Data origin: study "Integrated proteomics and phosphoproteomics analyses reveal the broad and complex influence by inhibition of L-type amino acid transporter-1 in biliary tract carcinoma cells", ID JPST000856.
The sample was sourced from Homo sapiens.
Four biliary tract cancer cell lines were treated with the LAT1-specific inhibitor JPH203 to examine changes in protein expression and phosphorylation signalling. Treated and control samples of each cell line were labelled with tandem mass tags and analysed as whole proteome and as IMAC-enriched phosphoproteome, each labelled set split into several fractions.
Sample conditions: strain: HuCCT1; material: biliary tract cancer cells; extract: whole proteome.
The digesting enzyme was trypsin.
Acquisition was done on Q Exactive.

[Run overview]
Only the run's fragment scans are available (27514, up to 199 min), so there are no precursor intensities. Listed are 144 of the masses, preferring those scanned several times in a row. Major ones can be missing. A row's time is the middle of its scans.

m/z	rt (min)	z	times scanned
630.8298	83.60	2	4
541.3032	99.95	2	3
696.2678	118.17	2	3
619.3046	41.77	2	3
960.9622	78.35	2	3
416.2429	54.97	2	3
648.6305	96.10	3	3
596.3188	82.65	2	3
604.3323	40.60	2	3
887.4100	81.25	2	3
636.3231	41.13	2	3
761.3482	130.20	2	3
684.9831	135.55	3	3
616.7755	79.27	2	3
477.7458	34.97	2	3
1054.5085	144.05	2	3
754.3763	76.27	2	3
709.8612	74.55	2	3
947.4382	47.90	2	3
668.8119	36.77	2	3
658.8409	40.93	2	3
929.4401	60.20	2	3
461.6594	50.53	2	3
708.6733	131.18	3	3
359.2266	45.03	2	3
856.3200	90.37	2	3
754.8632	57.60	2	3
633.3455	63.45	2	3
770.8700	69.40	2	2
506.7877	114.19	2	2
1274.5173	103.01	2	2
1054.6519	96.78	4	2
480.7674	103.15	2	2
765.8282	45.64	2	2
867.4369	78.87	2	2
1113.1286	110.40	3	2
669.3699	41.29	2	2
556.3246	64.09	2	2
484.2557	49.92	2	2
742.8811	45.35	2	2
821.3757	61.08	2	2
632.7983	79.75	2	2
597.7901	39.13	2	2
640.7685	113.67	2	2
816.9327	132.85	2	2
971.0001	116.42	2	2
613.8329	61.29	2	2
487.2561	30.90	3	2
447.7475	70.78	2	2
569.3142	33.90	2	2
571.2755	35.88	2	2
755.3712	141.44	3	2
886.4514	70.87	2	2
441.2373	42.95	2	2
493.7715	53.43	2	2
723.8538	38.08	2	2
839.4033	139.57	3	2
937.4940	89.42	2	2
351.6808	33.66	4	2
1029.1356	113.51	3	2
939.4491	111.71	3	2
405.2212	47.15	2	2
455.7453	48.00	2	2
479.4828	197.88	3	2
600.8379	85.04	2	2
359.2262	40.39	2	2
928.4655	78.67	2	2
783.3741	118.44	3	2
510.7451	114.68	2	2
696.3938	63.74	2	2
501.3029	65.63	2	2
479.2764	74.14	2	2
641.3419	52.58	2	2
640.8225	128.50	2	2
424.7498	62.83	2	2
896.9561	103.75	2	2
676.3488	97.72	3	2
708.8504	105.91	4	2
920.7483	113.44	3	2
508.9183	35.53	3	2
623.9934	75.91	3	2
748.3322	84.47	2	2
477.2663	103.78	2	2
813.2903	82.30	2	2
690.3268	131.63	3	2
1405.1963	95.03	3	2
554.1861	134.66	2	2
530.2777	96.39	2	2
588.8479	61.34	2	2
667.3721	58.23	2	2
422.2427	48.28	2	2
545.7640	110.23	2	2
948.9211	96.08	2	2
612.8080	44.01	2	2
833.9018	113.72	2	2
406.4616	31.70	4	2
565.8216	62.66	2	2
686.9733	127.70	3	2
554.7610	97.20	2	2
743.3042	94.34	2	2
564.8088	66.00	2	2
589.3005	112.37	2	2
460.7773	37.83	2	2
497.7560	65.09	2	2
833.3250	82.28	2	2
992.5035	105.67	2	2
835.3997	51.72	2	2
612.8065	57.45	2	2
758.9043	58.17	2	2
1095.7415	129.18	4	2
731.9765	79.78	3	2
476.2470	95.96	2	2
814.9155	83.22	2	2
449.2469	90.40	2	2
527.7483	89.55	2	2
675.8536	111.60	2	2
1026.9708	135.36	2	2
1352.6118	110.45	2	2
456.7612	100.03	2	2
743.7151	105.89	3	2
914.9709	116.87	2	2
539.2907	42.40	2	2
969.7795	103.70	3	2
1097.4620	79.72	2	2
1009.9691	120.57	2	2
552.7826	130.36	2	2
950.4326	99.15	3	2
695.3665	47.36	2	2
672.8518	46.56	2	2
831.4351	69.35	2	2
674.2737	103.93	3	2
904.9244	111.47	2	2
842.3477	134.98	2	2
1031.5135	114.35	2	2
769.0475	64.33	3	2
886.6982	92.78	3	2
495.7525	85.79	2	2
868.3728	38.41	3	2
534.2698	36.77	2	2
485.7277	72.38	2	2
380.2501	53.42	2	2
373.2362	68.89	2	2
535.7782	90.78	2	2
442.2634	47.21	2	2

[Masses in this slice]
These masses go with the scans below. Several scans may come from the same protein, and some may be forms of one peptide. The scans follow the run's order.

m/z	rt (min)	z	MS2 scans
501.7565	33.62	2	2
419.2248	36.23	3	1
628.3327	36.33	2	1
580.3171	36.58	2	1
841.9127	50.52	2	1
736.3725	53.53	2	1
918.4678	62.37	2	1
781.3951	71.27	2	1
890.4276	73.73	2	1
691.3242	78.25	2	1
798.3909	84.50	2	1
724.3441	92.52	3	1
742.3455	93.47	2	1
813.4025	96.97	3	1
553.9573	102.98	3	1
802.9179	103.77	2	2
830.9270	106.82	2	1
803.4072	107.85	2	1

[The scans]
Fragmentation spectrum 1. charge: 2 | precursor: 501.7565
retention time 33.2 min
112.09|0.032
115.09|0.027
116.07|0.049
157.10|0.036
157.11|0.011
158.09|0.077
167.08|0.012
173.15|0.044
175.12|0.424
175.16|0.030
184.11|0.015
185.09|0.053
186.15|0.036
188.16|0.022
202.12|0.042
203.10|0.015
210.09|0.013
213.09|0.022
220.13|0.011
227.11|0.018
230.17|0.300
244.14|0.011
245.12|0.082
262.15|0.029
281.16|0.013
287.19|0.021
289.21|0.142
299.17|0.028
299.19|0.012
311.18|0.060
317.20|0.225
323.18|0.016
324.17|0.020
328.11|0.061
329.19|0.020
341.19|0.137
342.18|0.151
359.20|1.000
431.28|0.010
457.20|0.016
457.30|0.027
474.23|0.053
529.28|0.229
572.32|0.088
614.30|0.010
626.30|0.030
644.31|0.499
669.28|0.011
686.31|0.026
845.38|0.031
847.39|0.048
Proposed sequence: (+229.16)-SPDDPSR (confident, 99%)
Matched peaks: 175.12 is y1 | 262.15 is y2 | 359.20 is y3 | 474.23 is y4 | 686.31 is y6 | 317.20 is b1 | 529.28 is b3 | 644.31 is b4 | 157.11 is y1-18 | 158.09 is y1-17 | 244.14 is y2-18 | 245.12 is y2-17 | 341.19 is y3-18 | 342.18 is y3-17 | 457.20 is y4-17 | 669.28 is y6-17 | 626.30 is b4-18 | 289.21 is a1 | 157.10 is internal PS-28 | 167.08 is internal PS-18 | 185.09 is internal PS | 213.09 is internal PD | 328.11 is internal PDD | 112.09 is immonium R-17 | 230.17 is whole tag

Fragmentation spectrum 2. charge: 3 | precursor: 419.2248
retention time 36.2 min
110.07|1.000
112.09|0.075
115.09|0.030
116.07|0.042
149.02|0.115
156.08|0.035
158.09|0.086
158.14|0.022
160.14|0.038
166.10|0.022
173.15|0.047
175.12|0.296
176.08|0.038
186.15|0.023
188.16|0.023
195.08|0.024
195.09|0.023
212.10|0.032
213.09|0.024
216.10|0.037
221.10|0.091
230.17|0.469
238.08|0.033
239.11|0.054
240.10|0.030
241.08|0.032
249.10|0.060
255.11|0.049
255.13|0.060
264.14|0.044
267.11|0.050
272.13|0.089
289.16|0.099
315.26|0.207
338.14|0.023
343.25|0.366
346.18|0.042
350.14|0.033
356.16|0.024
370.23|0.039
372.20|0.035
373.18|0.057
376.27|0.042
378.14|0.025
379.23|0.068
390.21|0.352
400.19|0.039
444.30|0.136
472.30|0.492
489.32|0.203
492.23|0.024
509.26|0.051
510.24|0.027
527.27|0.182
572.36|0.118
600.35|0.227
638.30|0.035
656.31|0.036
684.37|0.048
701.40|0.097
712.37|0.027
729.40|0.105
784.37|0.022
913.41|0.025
Proposed sequence: (+229.16)-LEQEHTNR (confident, 99%)
Matched peaks: 175.12 is y1 | 289.16 is y2 | 390.21 is y3 | 527.27 is y4 | 264.14 is y4^2 | 656.31 is y5 | 784.37 is y6 | 913.41 is y7 | 343.25 is b1 | 472.30 is b2 | 600.35 is b3 | 729.40 is b4 | 158.09 is y1-17 | 272.13 is y2-17 | 372.20 is y3-18 | 373.18 is y3-17 | 509.26 is y4-18 | 510.24 is y4-17 | 255.13 is y4-18^2 | 638.30 is y5-18 | 712.37 is b4-17 | 315.26 is a1 | 444.30 is a2 | 572.36 is a3 | 701.40 is a4 | 216.10 is internal TN | 221.10 is internal HT-18 | 239.11 is internal HT | 249.10 is internal EH-18 | 267.11 is internal EH | 110.07 is immonium H | 112.09 is immonium R-17 | 230.17 is whole tag

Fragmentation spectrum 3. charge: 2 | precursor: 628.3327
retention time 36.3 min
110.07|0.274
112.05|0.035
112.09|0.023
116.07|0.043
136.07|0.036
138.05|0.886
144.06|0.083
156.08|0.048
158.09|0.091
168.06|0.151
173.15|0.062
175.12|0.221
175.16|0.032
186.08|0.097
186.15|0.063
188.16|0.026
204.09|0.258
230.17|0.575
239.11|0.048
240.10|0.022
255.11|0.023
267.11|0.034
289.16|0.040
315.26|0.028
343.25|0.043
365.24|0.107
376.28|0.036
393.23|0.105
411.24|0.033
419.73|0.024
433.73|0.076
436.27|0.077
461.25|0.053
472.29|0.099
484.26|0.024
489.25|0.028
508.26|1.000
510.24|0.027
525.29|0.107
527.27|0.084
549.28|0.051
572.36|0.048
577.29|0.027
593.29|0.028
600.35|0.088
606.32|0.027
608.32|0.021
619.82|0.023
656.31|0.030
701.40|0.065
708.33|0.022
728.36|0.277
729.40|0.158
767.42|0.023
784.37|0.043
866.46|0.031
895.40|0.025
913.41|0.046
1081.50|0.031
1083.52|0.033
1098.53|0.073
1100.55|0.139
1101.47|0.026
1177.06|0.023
The same neutral mass as scan 2, at another charge and at about the same time. The peaks in common include that scan's b3, b4, y1, y2, y4, y5, y6 and y7.
Proposed sequence: (+229.16)-LEQEHTNR (confident, 99%)
Matched peaks: 175.12 is y1 | 289.16 is y2 | 527.27 is y4 | 656.31 is y5 | 784.37 is y6 | 913.41 is y7 | 343.25 is b1 | 472.29 is b2 | 600.35 is b3 | 729.40 is b4 | 866.46 is b5 | 433.73 is b5^2 | 484.26 is b6^2 | 158.09 is y1-17 | 510.24 is y4-17 | 895.40 is y7-18 | 315.26 is a1 | 572.36 is a3 | 701.40 is a4 | 619.82 is p-17^2 | 110.07 is immonium H | 112.09 is immonium R-17 | 230.17 is whole tag

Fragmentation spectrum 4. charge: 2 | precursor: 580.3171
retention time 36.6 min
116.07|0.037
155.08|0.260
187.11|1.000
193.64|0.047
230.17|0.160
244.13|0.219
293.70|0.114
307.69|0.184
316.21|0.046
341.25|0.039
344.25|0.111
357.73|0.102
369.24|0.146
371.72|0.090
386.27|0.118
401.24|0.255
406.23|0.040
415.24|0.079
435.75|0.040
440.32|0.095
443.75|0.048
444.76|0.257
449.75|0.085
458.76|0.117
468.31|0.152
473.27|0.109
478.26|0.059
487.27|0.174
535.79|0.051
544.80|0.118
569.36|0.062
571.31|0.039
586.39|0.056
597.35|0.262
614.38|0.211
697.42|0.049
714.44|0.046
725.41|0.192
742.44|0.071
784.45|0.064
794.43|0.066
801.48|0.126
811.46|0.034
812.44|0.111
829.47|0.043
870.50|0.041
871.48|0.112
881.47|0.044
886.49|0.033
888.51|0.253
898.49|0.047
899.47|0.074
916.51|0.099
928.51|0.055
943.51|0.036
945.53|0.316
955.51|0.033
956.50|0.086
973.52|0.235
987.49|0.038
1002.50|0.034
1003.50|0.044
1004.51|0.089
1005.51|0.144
Proposed sequence: (+229.16)-RVQ(+0.98)QSSGPA (confident, 98%)
Matched peaks: 187.11 is y2 | 244.13 is y3 | 386.27 is b1 | 614.38 is b3 | 742.44 is b4 | 371.72 is b4^2 | 829.47 is b5 | 415.24 is b5^2 | 916.51 is b6 | 458.76 is b6^2 | 973.52 is b7 | 487.27 is b7^2 | 535.79 is b8^2 | 468.31 is b2-17 | 597.35 is b3-17 | 725.41 is b4-17 | 811.46 is b5-18 | 812.44 is b5-17 | 406.23 is b5-18^2 | 898.49 is b6-18 | 899.47 is b6-17 | 449.75 is b6-18^2 | 955.51 is b7-18 | 956.50 is b7-17 | 478.26 is b7-18^2 | 586.39 is a3 | 714.44 is a4 | 801.48 is a5 | 888.51 is a6 | 945.53 is a7 | 571.31 is p-18^2 | 155.08 is internal GP | 230.17 is whole tag

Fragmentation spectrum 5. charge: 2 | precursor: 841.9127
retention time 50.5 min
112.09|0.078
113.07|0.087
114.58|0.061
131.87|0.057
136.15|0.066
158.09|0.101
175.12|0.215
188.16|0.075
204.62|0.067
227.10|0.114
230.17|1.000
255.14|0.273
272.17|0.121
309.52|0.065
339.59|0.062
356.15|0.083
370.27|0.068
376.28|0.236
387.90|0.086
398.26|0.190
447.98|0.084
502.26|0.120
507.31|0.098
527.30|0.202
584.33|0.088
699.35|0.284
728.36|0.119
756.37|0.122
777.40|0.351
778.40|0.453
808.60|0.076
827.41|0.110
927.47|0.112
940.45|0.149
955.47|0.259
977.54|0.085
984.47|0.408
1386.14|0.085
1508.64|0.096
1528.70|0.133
Proposed sequence: no peptide assigned

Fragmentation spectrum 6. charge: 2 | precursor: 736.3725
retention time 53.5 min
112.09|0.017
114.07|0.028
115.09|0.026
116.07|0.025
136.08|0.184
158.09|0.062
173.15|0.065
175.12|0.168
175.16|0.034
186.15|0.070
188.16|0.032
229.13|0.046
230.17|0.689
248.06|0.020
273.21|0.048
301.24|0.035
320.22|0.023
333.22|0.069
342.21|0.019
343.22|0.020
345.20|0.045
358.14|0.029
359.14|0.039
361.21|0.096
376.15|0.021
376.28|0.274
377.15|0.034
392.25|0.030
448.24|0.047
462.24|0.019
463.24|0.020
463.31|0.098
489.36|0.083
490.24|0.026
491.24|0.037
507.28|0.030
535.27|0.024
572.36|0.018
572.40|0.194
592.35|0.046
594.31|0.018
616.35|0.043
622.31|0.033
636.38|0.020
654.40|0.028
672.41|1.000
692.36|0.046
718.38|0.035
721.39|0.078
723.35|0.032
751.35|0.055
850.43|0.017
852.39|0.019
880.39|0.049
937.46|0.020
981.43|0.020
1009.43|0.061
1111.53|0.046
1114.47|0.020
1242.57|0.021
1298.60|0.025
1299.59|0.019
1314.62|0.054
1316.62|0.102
Proposed sequence: (+229.16)-MSSSEEESK(+229.16) (confident, 99%)
Matched peaks: 376.28 is y1 | 463.31 is y2 | 592.35 is y3 | 721.39 is y4 | 850.43 is y5 | 937.46 is y6 | 1111.53 is y8 | 361.21 is b1 | 448.24 is b2 | 535.27 is b3 | 622.31 is b4 | 751.35 is b5 | 880.39 is b6 | 1009.43 is b7 | 333.22 is a1 | 507.28 is a3 | 594.31 is a4 | 723.35 is a5 | 852.39 is a6 | 981.43 is a7 | 230.17 is whole tag

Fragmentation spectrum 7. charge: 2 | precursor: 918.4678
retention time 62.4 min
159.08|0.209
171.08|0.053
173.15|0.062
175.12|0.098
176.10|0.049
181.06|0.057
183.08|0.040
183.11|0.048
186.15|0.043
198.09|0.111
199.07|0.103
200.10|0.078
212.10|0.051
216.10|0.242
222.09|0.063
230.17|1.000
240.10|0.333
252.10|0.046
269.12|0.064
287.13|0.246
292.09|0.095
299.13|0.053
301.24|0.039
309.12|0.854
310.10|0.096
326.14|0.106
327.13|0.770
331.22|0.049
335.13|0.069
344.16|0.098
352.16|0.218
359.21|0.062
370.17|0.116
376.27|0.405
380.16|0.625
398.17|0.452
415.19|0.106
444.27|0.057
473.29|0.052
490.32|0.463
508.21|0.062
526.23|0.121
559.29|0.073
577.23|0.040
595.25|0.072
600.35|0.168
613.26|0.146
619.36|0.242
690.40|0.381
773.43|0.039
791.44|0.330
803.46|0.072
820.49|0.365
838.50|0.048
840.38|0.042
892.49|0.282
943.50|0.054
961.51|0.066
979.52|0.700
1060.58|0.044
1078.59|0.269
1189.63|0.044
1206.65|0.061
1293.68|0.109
Proposed sequence: QQSAQSQVSTTAENK(+229.16) (probable, 95%) / QSQAQSQVSTTAENK(+229.16) (unlikely, 5%)
Two adjacent residues could be the other way round.
Matched peaks (top candidate): 376.27 is y1 | 490.32 is y2 | 619.36 is y3 | 690.40 is y4 | 791.44 is y5 | 892.49 is y6 | 979.52 is y7 | 1078.59 is y8 | 1206.65 is y9 | 1293.68 is y10 | 344.16 is b3 | 415.19 is b4 | 473.29 is y2-17 | 773.43 is y5-18 | 961.51 is y7-18 | 1060.58 is y8-18 | 1189.63 is y9-17 | 240.10 is b2-17 | 326.14 is b3-18 | 327.13 is b3-17 | 398.17 is b4-17 | 526.23 is b5-17 | 613.26 is b6-17 | 840.38 is b8-17 | 159.08 is internal SA | 198.09 is internal QS-18 | 200.10 is internal AQ | 216.10 is internal QS | 269.12 is internal QSA-18 | 287.13 is internal QSA | 230.17 is whole tag

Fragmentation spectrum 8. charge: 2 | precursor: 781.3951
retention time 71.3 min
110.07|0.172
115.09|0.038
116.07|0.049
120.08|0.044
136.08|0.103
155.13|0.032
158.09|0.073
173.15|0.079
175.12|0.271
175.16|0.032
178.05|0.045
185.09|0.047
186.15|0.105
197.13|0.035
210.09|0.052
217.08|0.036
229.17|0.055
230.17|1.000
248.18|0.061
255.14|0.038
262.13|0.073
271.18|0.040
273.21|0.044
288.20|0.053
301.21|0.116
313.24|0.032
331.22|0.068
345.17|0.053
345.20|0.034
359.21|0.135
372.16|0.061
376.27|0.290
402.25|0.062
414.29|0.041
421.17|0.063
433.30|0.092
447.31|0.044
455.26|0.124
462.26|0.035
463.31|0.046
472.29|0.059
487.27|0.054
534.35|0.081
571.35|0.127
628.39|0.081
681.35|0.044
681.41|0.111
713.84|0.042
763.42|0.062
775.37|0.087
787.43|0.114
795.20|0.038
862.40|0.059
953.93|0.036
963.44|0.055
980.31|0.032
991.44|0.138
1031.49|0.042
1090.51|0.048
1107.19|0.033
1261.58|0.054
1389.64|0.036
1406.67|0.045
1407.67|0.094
Proposed sequence: (+229.16)-ATEEDSQ(+0.98)VPSIR (probable, 90%)
Matched peaks: 175.12 is y1 | 288.20 is y2 | 472.29 is y4 | 571.35 is y5 | 787.43 is y7 | 1031.49 is y9 | 1261.58 is y11 | 301.21 is b1 | 402.25 is b2 | 775.37 is b5 | 862.40 is b6 | 991.44 is b7 | 1090.51 is b8 | 158.09 is y1-17 | 271.18 is y2-17 | 455.26 is y4-17 | 273.21 is a1 | 963.44 is a7 | 230.17 is whole tag

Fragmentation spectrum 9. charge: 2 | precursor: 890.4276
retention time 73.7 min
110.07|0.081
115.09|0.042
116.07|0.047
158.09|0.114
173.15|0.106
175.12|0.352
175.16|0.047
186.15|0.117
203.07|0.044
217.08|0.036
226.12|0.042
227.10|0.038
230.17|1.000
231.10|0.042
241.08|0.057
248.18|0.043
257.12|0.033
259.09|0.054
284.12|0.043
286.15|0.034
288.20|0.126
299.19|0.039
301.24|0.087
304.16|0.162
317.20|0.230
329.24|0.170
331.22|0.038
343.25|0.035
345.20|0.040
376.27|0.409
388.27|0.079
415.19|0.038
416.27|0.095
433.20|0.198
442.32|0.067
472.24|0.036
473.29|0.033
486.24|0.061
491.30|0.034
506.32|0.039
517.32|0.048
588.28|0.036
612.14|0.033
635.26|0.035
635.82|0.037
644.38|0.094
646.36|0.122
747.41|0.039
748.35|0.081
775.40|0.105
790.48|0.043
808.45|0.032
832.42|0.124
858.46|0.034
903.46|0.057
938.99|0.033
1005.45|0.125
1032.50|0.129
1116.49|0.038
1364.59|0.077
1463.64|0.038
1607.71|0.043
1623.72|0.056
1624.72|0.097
Proposed sequence: (+229.16)-SVTEQ(+0.98)GAELSN(+0.98)EER (confident, 99%)
Matched peaks: 175.12 is y1 | 304.16 is y2 | 433.20 is y3 | 635.26 is y5 | 748.35 is y6 | 1005.45 is y9 | 1364.59 is y12 | 1463.64 is y13 | 317.20 is b1 | 416.27 is b2 | 517.32 is b3 | 646.36 is b4 | 775.40 is b5 | 832.42 is b6 | 903.46 is b7 | 1032.50 is b8 | 158.09 is y1-17 | 286.15 is y2-18 | 415.19 is y3-18 | 1116.49 is y10-18 | 388.27 is a2 | 747.41 is a5 | 230.17 is whole tag

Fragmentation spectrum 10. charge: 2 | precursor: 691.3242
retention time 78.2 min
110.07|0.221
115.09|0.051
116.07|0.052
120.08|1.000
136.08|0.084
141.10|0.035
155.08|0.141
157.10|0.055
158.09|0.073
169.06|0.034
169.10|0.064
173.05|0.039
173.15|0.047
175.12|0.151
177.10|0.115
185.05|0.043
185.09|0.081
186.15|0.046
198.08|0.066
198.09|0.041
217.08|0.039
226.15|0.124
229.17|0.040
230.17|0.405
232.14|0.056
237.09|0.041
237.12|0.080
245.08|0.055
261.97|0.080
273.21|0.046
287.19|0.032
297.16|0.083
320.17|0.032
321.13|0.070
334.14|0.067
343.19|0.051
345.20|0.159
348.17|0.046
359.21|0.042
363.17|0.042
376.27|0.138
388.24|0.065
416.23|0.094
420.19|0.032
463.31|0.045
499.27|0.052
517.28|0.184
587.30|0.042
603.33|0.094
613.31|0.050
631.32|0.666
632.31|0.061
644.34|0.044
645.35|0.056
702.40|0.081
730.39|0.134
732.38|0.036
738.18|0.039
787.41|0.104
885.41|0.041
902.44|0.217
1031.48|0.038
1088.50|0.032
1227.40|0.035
Proposed sequence: (+229.16)-DATNVGDEGGFA (confident, 99%)
Matched peaks: 237.12 is y2 | 345.20 is b1 | 416.23 is b2 | 517.28 is b3 | 631.32 is b4 | 730.39 is b5 | 787.41 is b6 | 902.44 is b7 | 1031.48 is b8 | 1088.50 is b9 | 499.27 is b3-18 | 613.31 is b4-18 | 885.41 is b7-17 | 388.24 is a2 | 603.33 is a4 | 702.40 is a5 | 157.10 is internal VG | 173.05 is internal GD | 217.08 is internal DE-28 | 245.08 is internal DE | 120.08 is immonium F | 230.17 is whole tag

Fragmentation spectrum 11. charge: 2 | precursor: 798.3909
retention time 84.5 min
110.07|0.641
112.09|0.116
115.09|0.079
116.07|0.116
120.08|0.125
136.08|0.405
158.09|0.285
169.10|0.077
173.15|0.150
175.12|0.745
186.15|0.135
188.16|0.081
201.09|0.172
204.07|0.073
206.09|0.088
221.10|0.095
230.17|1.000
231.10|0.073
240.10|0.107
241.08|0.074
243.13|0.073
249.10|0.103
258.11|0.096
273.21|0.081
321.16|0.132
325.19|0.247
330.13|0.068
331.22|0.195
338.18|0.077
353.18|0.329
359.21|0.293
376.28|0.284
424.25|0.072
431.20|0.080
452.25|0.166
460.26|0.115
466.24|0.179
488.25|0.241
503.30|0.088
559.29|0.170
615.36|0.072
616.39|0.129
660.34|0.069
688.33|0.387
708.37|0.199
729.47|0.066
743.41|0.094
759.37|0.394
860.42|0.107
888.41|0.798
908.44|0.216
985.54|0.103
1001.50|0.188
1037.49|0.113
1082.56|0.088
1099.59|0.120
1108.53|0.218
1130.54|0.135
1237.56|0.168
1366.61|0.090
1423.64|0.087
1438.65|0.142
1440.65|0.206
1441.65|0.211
Proposed sequence: (+229.16)-EEAQ(+0.98)AEIEQYR (confident, 99%)
Matched peaks: 175.12 is y1 | 338.18 is y2 | 466.24 is y3 | 708.37 is y5 | 908.44 is y7 | 1037.49 is y8 | 1108.53 is y9 | 1237.56 is y10 | 359.21 is b1 | 488.25 is b2 | 559.29 is b3 | 688.33 is b4 | 759.37 is b5 | 888.41 is b6 | 1001.50 is b7 | 1130.54 is b8 | 158.09 is y1-17 | 321.16 is y2-17 | 331.22 is a1 | 460.26 is a2 | 660.34 is a4 | 860.42 is a6 | 201.09 is internal EA | 240.10 is internal EQ-18 | 243.13 is internal EI | 258.11 is internal EQ | 330.13 is internal EAQ(+0.98) | 112.09 is immonium R-17 | 136.08 is immonium Y | 230.17 is whole tag

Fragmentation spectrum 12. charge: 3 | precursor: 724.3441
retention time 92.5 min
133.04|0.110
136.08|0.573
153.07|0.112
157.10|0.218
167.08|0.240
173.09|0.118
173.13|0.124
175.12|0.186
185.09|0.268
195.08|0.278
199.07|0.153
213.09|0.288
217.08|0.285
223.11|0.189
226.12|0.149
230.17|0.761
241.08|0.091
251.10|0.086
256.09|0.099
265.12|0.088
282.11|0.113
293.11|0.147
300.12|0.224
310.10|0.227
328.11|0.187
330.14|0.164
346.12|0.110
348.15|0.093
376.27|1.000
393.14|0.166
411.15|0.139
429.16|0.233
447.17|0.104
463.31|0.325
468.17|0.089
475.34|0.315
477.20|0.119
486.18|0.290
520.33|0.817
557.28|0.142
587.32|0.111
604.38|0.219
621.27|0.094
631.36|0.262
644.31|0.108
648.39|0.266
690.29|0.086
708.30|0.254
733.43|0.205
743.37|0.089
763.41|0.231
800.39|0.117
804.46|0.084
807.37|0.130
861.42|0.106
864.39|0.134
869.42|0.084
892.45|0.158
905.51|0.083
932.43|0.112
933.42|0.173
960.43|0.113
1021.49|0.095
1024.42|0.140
Proposed sequence: (+42.01)-STDTGVSLPSYEEDQGSK(+229.16) (confident, 99%)
Matched peaks: 376.27 is y1 | 463.31 is y2 | 520.33 is y3 | 648.39 is y4 | 763.41 is y5 | 892.45 is y6 | 1021.49 is y7 | 346.12 is b3 | 447.17 is b4 | 690.29 is b7 | 631.36 is y4-17 | 213.09 is b2-18 | 328.11 is b3-18 | 429.16 is b4-18 | 486.18 is b5-18 | 330.14 is internal PSY-18 | 348.15 is internal PSY | 477.20 is internal PSYE | 136.08 is immonium Y | 230.17 is whole tag
Likely co-fragmented peptide: (+229.16)-M(+15.99)EDSVGC(+57.02)LETAEEVK(+229.16)/3 at m/z 724.36, with 475.34 is y2 | 604.38 is y3 | 621.27 is b3 | 708.30 is b4 | 733.43 is y4 | 804.46 is y5 | 807.37 is b5 | 864.39 is b6 | 905.51 is y6 | 1024.42 is b7

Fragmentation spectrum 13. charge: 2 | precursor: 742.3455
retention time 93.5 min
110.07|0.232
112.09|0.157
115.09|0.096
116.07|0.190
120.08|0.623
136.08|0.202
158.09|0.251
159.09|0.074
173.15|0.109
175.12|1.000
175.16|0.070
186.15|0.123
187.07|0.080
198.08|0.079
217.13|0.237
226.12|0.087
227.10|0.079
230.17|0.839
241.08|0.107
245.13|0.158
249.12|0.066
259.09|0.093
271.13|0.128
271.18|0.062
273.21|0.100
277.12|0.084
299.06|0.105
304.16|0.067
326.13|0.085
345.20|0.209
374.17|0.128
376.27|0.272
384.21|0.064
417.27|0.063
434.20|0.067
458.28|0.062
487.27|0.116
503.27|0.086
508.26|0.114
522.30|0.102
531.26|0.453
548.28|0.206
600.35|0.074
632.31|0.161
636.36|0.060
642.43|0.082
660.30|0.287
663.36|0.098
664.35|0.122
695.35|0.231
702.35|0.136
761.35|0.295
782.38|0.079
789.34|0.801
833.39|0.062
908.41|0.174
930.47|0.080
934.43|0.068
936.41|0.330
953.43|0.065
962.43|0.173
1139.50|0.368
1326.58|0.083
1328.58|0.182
Proposed sequence: (+229.16)-DGEEEFPFER (confident, 99%)
Matched peaks: 175.12 is y1 | 304.16 is y2 | 548.28 is y4 | 695.35 is y5 | 953.43 is y7 | 1139.50 is y9 | 345.20 is b1 | 531.26 is b3 | 660.30 is b4 | 789.34 is b5 | 936.41 is b6 | 158.09 is y1-17 | 434.20 is y3-17 | 503.27 is a3 | 632.31 is a4 | 761.35 is a5 | 908.41 is a6 | 187.07 is internal GE | 217.13 is internal FP-28 | 241.08 is internal EE-18 | 245.13 is internal FP | 249.12 is internal EF-28 | 259.09 is internal EE | 277.12 is internal EF | 374.17 is internal EFP | 112.09 is immonium R-17 | 120.08 is immonium F | 230.17 is whole tag

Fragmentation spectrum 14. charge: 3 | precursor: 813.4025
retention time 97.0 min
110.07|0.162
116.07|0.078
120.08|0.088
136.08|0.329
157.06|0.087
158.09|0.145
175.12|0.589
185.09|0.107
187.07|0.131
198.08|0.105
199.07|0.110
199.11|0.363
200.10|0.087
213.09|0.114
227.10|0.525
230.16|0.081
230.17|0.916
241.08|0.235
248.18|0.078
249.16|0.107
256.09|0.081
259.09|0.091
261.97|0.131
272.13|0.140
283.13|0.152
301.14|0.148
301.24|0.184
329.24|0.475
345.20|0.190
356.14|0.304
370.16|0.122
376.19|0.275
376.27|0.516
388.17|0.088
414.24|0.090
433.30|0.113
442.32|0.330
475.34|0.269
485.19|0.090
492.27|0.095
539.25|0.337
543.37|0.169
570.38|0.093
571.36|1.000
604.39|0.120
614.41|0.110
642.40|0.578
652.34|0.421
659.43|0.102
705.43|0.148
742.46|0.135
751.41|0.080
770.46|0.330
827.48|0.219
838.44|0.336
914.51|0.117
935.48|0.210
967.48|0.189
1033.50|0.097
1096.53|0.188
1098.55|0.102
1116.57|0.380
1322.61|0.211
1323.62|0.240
Proposed sequence: (+229.16)-VLQ(+0.98)AQGSSDPEEESVLYSNR (confident, 99%)
Matched peaks: 175.12 is y1 | 376.19 is y3 | 539.25 is y4 | 652.34 is y5 | 751.41 is y6 | 838.44 is y7 | 967.48 is y8 | 1096.53 is y9 | 1322.61 is y11 | 329.24 is b1 | 442.32 is b2 | 571.36 is b3 | 642.40 is b4 | 770.46 is b5 | 827.48 is b6 | 914.51 is b7 | 1116.57 is b9 | 158.09 is y1-17 | 272.13 is y2-17 | 1098.55 is b9-18 | 301.24 is a1 | 543.37 is a3 | 614.41 is a4 | 742.46 is a5 | 185.09 is internal DP-28 | 199.11 is internal PE-28 | 200.10 is internal AQ | 213.09 is internal DP | 227.10 is internal PE | 241.08 is internal EE-18 | 259.09 is internal EE | 356.14 is internal PEE | 485.19 is internal PEEE | 136.08 is immonium Y | 230.17 is whole tag | 1323.62 is y11 M+1

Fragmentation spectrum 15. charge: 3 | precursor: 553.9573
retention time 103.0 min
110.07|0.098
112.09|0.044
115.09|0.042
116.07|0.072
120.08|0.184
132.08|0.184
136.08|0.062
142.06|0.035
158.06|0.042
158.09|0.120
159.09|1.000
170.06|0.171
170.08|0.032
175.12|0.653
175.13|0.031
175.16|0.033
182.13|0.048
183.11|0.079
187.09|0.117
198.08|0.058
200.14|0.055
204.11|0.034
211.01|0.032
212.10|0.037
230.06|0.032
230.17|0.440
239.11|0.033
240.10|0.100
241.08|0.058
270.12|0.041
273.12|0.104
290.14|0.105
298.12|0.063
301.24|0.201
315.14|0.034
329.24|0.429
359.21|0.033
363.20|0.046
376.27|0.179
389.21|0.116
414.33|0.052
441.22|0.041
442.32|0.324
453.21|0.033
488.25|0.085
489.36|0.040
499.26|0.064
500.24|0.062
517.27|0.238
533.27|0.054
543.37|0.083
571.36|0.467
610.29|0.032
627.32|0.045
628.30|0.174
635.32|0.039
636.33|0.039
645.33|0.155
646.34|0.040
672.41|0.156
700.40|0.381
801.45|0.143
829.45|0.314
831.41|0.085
Proposed sequence: (+229.16)-VIEEEWQQVDR (confident, 99%)
Matched peaks: 175.12 is y1 | 290.14 is y2 | 389.21 is y3 | 517.27 is y4 | 645.33 is y5 | 831.41 is y6 | 329.24 is b1 | 442.32 is b2 | 571.36 is b3 | 700.40 is b4 | 829.45 is b5 | 158.09 is y1-17 | 273.12 is y2-17 | 499.26 is y4-18 | 500.24 is y4-17 | 627.32 is y5-18 | 628.30 is y5-17 | 301.24 is a1 | 414.33 is a2 | 543.37 is a3 | 672.41 is a4 | 801.45 is a5 | 315.14 is internal WQ | 112.09 is immonium R-17 | 159.09 is immonium W | 230.17 is whole tag

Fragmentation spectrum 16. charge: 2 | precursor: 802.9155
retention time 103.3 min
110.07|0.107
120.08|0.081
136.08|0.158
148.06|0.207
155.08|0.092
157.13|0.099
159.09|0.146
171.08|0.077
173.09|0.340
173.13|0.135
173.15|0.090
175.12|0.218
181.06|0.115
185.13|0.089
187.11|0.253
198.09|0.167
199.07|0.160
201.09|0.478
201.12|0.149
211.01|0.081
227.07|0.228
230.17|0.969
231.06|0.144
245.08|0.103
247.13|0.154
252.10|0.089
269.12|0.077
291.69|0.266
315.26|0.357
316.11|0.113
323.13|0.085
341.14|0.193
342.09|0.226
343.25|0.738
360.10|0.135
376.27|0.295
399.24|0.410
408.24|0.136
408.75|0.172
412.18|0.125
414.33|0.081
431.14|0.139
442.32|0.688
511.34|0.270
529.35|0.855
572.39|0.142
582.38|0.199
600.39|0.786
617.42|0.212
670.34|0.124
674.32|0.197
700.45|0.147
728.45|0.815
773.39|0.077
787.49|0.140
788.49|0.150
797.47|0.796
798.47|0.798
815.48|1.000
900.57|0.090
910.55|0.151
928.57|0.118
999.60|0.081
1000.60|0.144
Proposed sequence: (+229.16)-IVSAQSLAEDDVE (confident, 99%)
Matched peaks: 148.06 is y1 | 247.13 is y2 | 343.25 is b1 | 442.32 is b2 | 529.35 is b3 | 600.39 is b4 | 728.45 is b5 | 815.48 is b6 | 928.57 is b7 | 999.60 is b8 | 511.34 is b3-18 | 582.38 is b4-18 | 797.47 is b6-18 | 910.55 is b7-18 | 315.26 is a1 | 414.33 is a2 | 572.39 is a4 | 700.45 is a5 | 787.49 is a6 | 900.57 is a7 | 157.13 is internal LA-28 | 173.09 is internal AE-28 | 173.13 is internal SL-28 | 185.13 is internal LA | 187.11 is internal VS | 201.09 is internal AE | 201.12 is internal SL | 227.07 is internal ED-18 | 231.06 is internal DD | 245.08 is internal ED | 316.11 is internal AED | 342.09 is internal EDD-18 | 360.10 is internal EDD | 431.14 is internal AEDD | 230.17 is whole tag | 798.47 is b6-18 M+1

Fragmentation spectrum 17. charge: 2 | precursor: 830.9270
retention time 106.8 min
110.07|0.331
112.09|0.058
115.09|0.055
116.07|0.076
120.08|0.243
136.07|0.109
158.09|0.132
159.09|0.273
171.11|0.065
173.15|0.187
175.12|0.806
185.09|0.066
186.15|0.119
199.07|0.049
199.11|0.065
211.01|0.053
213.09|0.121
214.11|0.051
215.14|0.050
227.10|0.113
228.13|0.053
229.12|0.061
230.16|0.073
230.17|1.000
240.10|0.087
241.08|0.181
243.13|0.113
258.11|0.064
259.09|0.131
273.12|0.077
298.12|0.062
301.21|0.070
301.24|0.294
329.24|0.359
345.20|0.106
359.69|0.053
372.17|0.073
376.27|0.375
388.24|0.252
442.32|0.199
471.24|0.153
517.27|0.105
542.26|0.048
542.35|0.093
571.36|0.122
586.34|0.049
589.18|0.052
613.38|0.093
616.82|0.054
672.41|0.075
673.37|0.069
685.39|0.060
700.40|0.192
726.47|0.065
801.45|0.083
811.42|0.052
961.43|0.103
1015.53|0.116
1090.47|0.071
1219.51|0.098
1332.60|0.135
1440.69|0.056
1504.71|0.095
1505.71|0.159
Relative to scan 15, this peptide measures about 0.99 Da heavier. Recurring here: scan 15's b1, b2, b3, b4, y1 and y4.
Proposed sequence: (+229.16)-VIEEEWQ(+0.98)QVDR (probable, 85%)
Matched peaks: 175.12 is y1 | 517.27 is y4 | 961.43 is y7 | 1090.47 is y8 | 1219.51 is y9 | 1332.60 is y10 | 329.24 is b1 | 442.32 is b2 | 571.36 is b3 | 700.40 is b4 | 1015.53 is b6 | 158.09 is y1-17 | 273.12 is y2-17 | 301.24 is a1 | 672.41 is a4 | 372.17 is internal IEE | 112.09 is immonium R-17 | 159.09 is immonium W | 230.17 is whole tag

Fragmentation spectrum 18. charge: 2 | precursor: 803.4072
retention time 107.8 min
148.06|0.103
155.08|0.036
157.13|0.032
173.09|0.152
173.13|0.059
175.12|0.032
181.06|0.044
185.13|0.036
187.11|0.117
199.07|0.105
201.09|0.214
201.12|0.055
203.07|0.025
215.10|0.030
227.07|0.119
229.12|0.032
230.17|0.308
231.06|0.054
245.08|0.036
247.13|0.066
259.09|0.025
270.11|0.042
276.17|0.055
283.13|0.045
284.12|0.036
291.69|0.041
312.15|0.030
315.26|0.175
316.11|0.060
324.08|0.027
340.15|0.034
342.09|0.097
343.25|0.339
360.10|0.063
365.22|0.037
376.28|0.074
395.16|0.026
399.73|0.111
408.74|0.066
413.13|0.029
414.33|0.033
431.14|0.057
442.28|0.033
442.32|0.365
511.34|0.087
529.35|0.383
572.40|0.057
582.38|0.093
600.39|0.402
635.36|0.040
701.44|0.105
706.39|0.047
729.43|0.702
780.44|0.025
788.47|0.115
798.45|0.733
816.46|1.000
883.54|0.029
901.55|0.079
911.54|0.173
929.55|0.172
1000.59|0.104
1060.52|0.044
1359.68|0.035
Relative to scan 16, this peptide measures about 0.98 Da heavier. The peaks in common include that scan's b1, b2, b3, b4, y1 and y2. Moved by the same mass: scan 16's b5 to 729.43, b6 to 816.46, b7 to 929.55, b8 to 1000.59.
Proposed sequence: (+229.16)-IVSAQ(+0.98)SLAEDDVE (confident, 99%)
Matched peaks: 148.06 is y1 | 247.13 is y2 | 343.25 is b1 | 442.32 is b2 | 529.35 is b3 | 600.39 is b4 | 729.43 is b5 | 816.46 is b6 | 929.55 is b7 | 1000.59 is b8 | 1359.68 is b11 | 229.12 is y2-18 | 511.34 is b3-18 | 582.38 is b4-18 | 798.45 is b6-18 | 911.54 is b7-18 | 315.26 is a1 | 414.33 is a2 | 572.40 is a4 | 701.44 is a5 | 788.47 is a6 | 901.55 is a7 | 157.13 is internal LA-28 | 173.09 is internal AQ(+0.98)-28 | 173.13 is internal SL-28 | 185.13 is internal LA | 187.11 is internal VS | 201.09 is internal AQ(+0.98) | 201.12 is internal SL | 203.07 is internal DD-28 | 215.10 is internal DV | 227.07 is internal ED-18 | 231.06 is internal DD | 245.08 is internal ED | 316.11 is internal AED | 342.09 is internal EDD-18 | 360.10 is internal EDD | 431.14 is internal AEDD | 230.17 is whole tag

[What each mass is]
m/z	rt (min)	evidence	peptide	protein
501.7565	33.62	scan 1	(+229.16)-SPDDPSR	ENO1
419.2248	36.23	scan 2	(+229.16)-LEQEHTNR	SLK
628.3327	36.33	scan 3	(+229.16)-LEQEHTNR	SLK
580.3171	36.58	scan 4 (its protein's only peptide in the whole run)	(+229.16)-RVQ(+0.98)QSSGPA	TIMM10 (rests on one peptide)
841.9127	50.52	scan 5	unlabelled	-
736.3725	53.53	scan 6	(+229.16)-MSSSEEESK(+229.16)	YARS1
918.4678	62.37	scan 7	QQSAQSQVSTTAENK(+229.16)	NAT10
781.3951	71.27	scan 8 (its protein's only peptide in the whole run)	(+229.16)-ATEEDSQ(+0.98)VPSIR	GALNT1 (rests on one peptide)
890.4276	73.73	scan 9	(+229.16)-SVTEQ(+0.98)GAELSN(+0.98)EER	YWHAZ
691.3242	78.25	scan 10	(+229.16)-DATNVGDEGGFA	ENO1 (or a close relative)
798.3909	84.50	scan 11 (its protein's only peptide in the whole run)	(+229.16)-EEAQ(+0.98)AEIEQYR	ATP6V1G1 (rests on one peptide)
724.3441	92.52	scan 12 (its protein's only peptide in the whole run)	(+42.01)-STDTGVSLPSYEEDQGSK(+229.16)	HIGD1A (rests on one peptide)
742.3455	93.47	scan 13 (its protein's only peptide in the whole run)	(+229.16)-DGEEEFPFER	GGNBP2 (rests on one peptide)
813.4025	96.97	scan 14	(+229.16)-VLQ(+0.98)AQGSSDPEEESVLYSNR	TOMM34
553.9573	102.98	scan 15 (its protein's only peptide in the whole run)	(+229.16)-VIEEEWQQVDR	TMPO (rests on one peptide)
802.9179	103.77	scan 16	(+229.16)-IVSAQSLAEDDVE	TOMM20
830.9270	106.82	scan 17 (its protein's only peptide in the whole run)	(+229.16)-VIEEEWQ(+0.98)QVDR	TMPO (rests on one peptide)
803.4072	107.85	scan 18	(+229.16)-IVSAQ(+0.98)SLAEDDVE	TOMM20

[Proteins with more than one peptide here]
- Scans 1 and 10: 2 peptides of Alpha-enolase (ENO1, P06733). These scans cover residues 203-214 and 263-269 of its 434 residues. 1 of the peptides could also come from a close relative.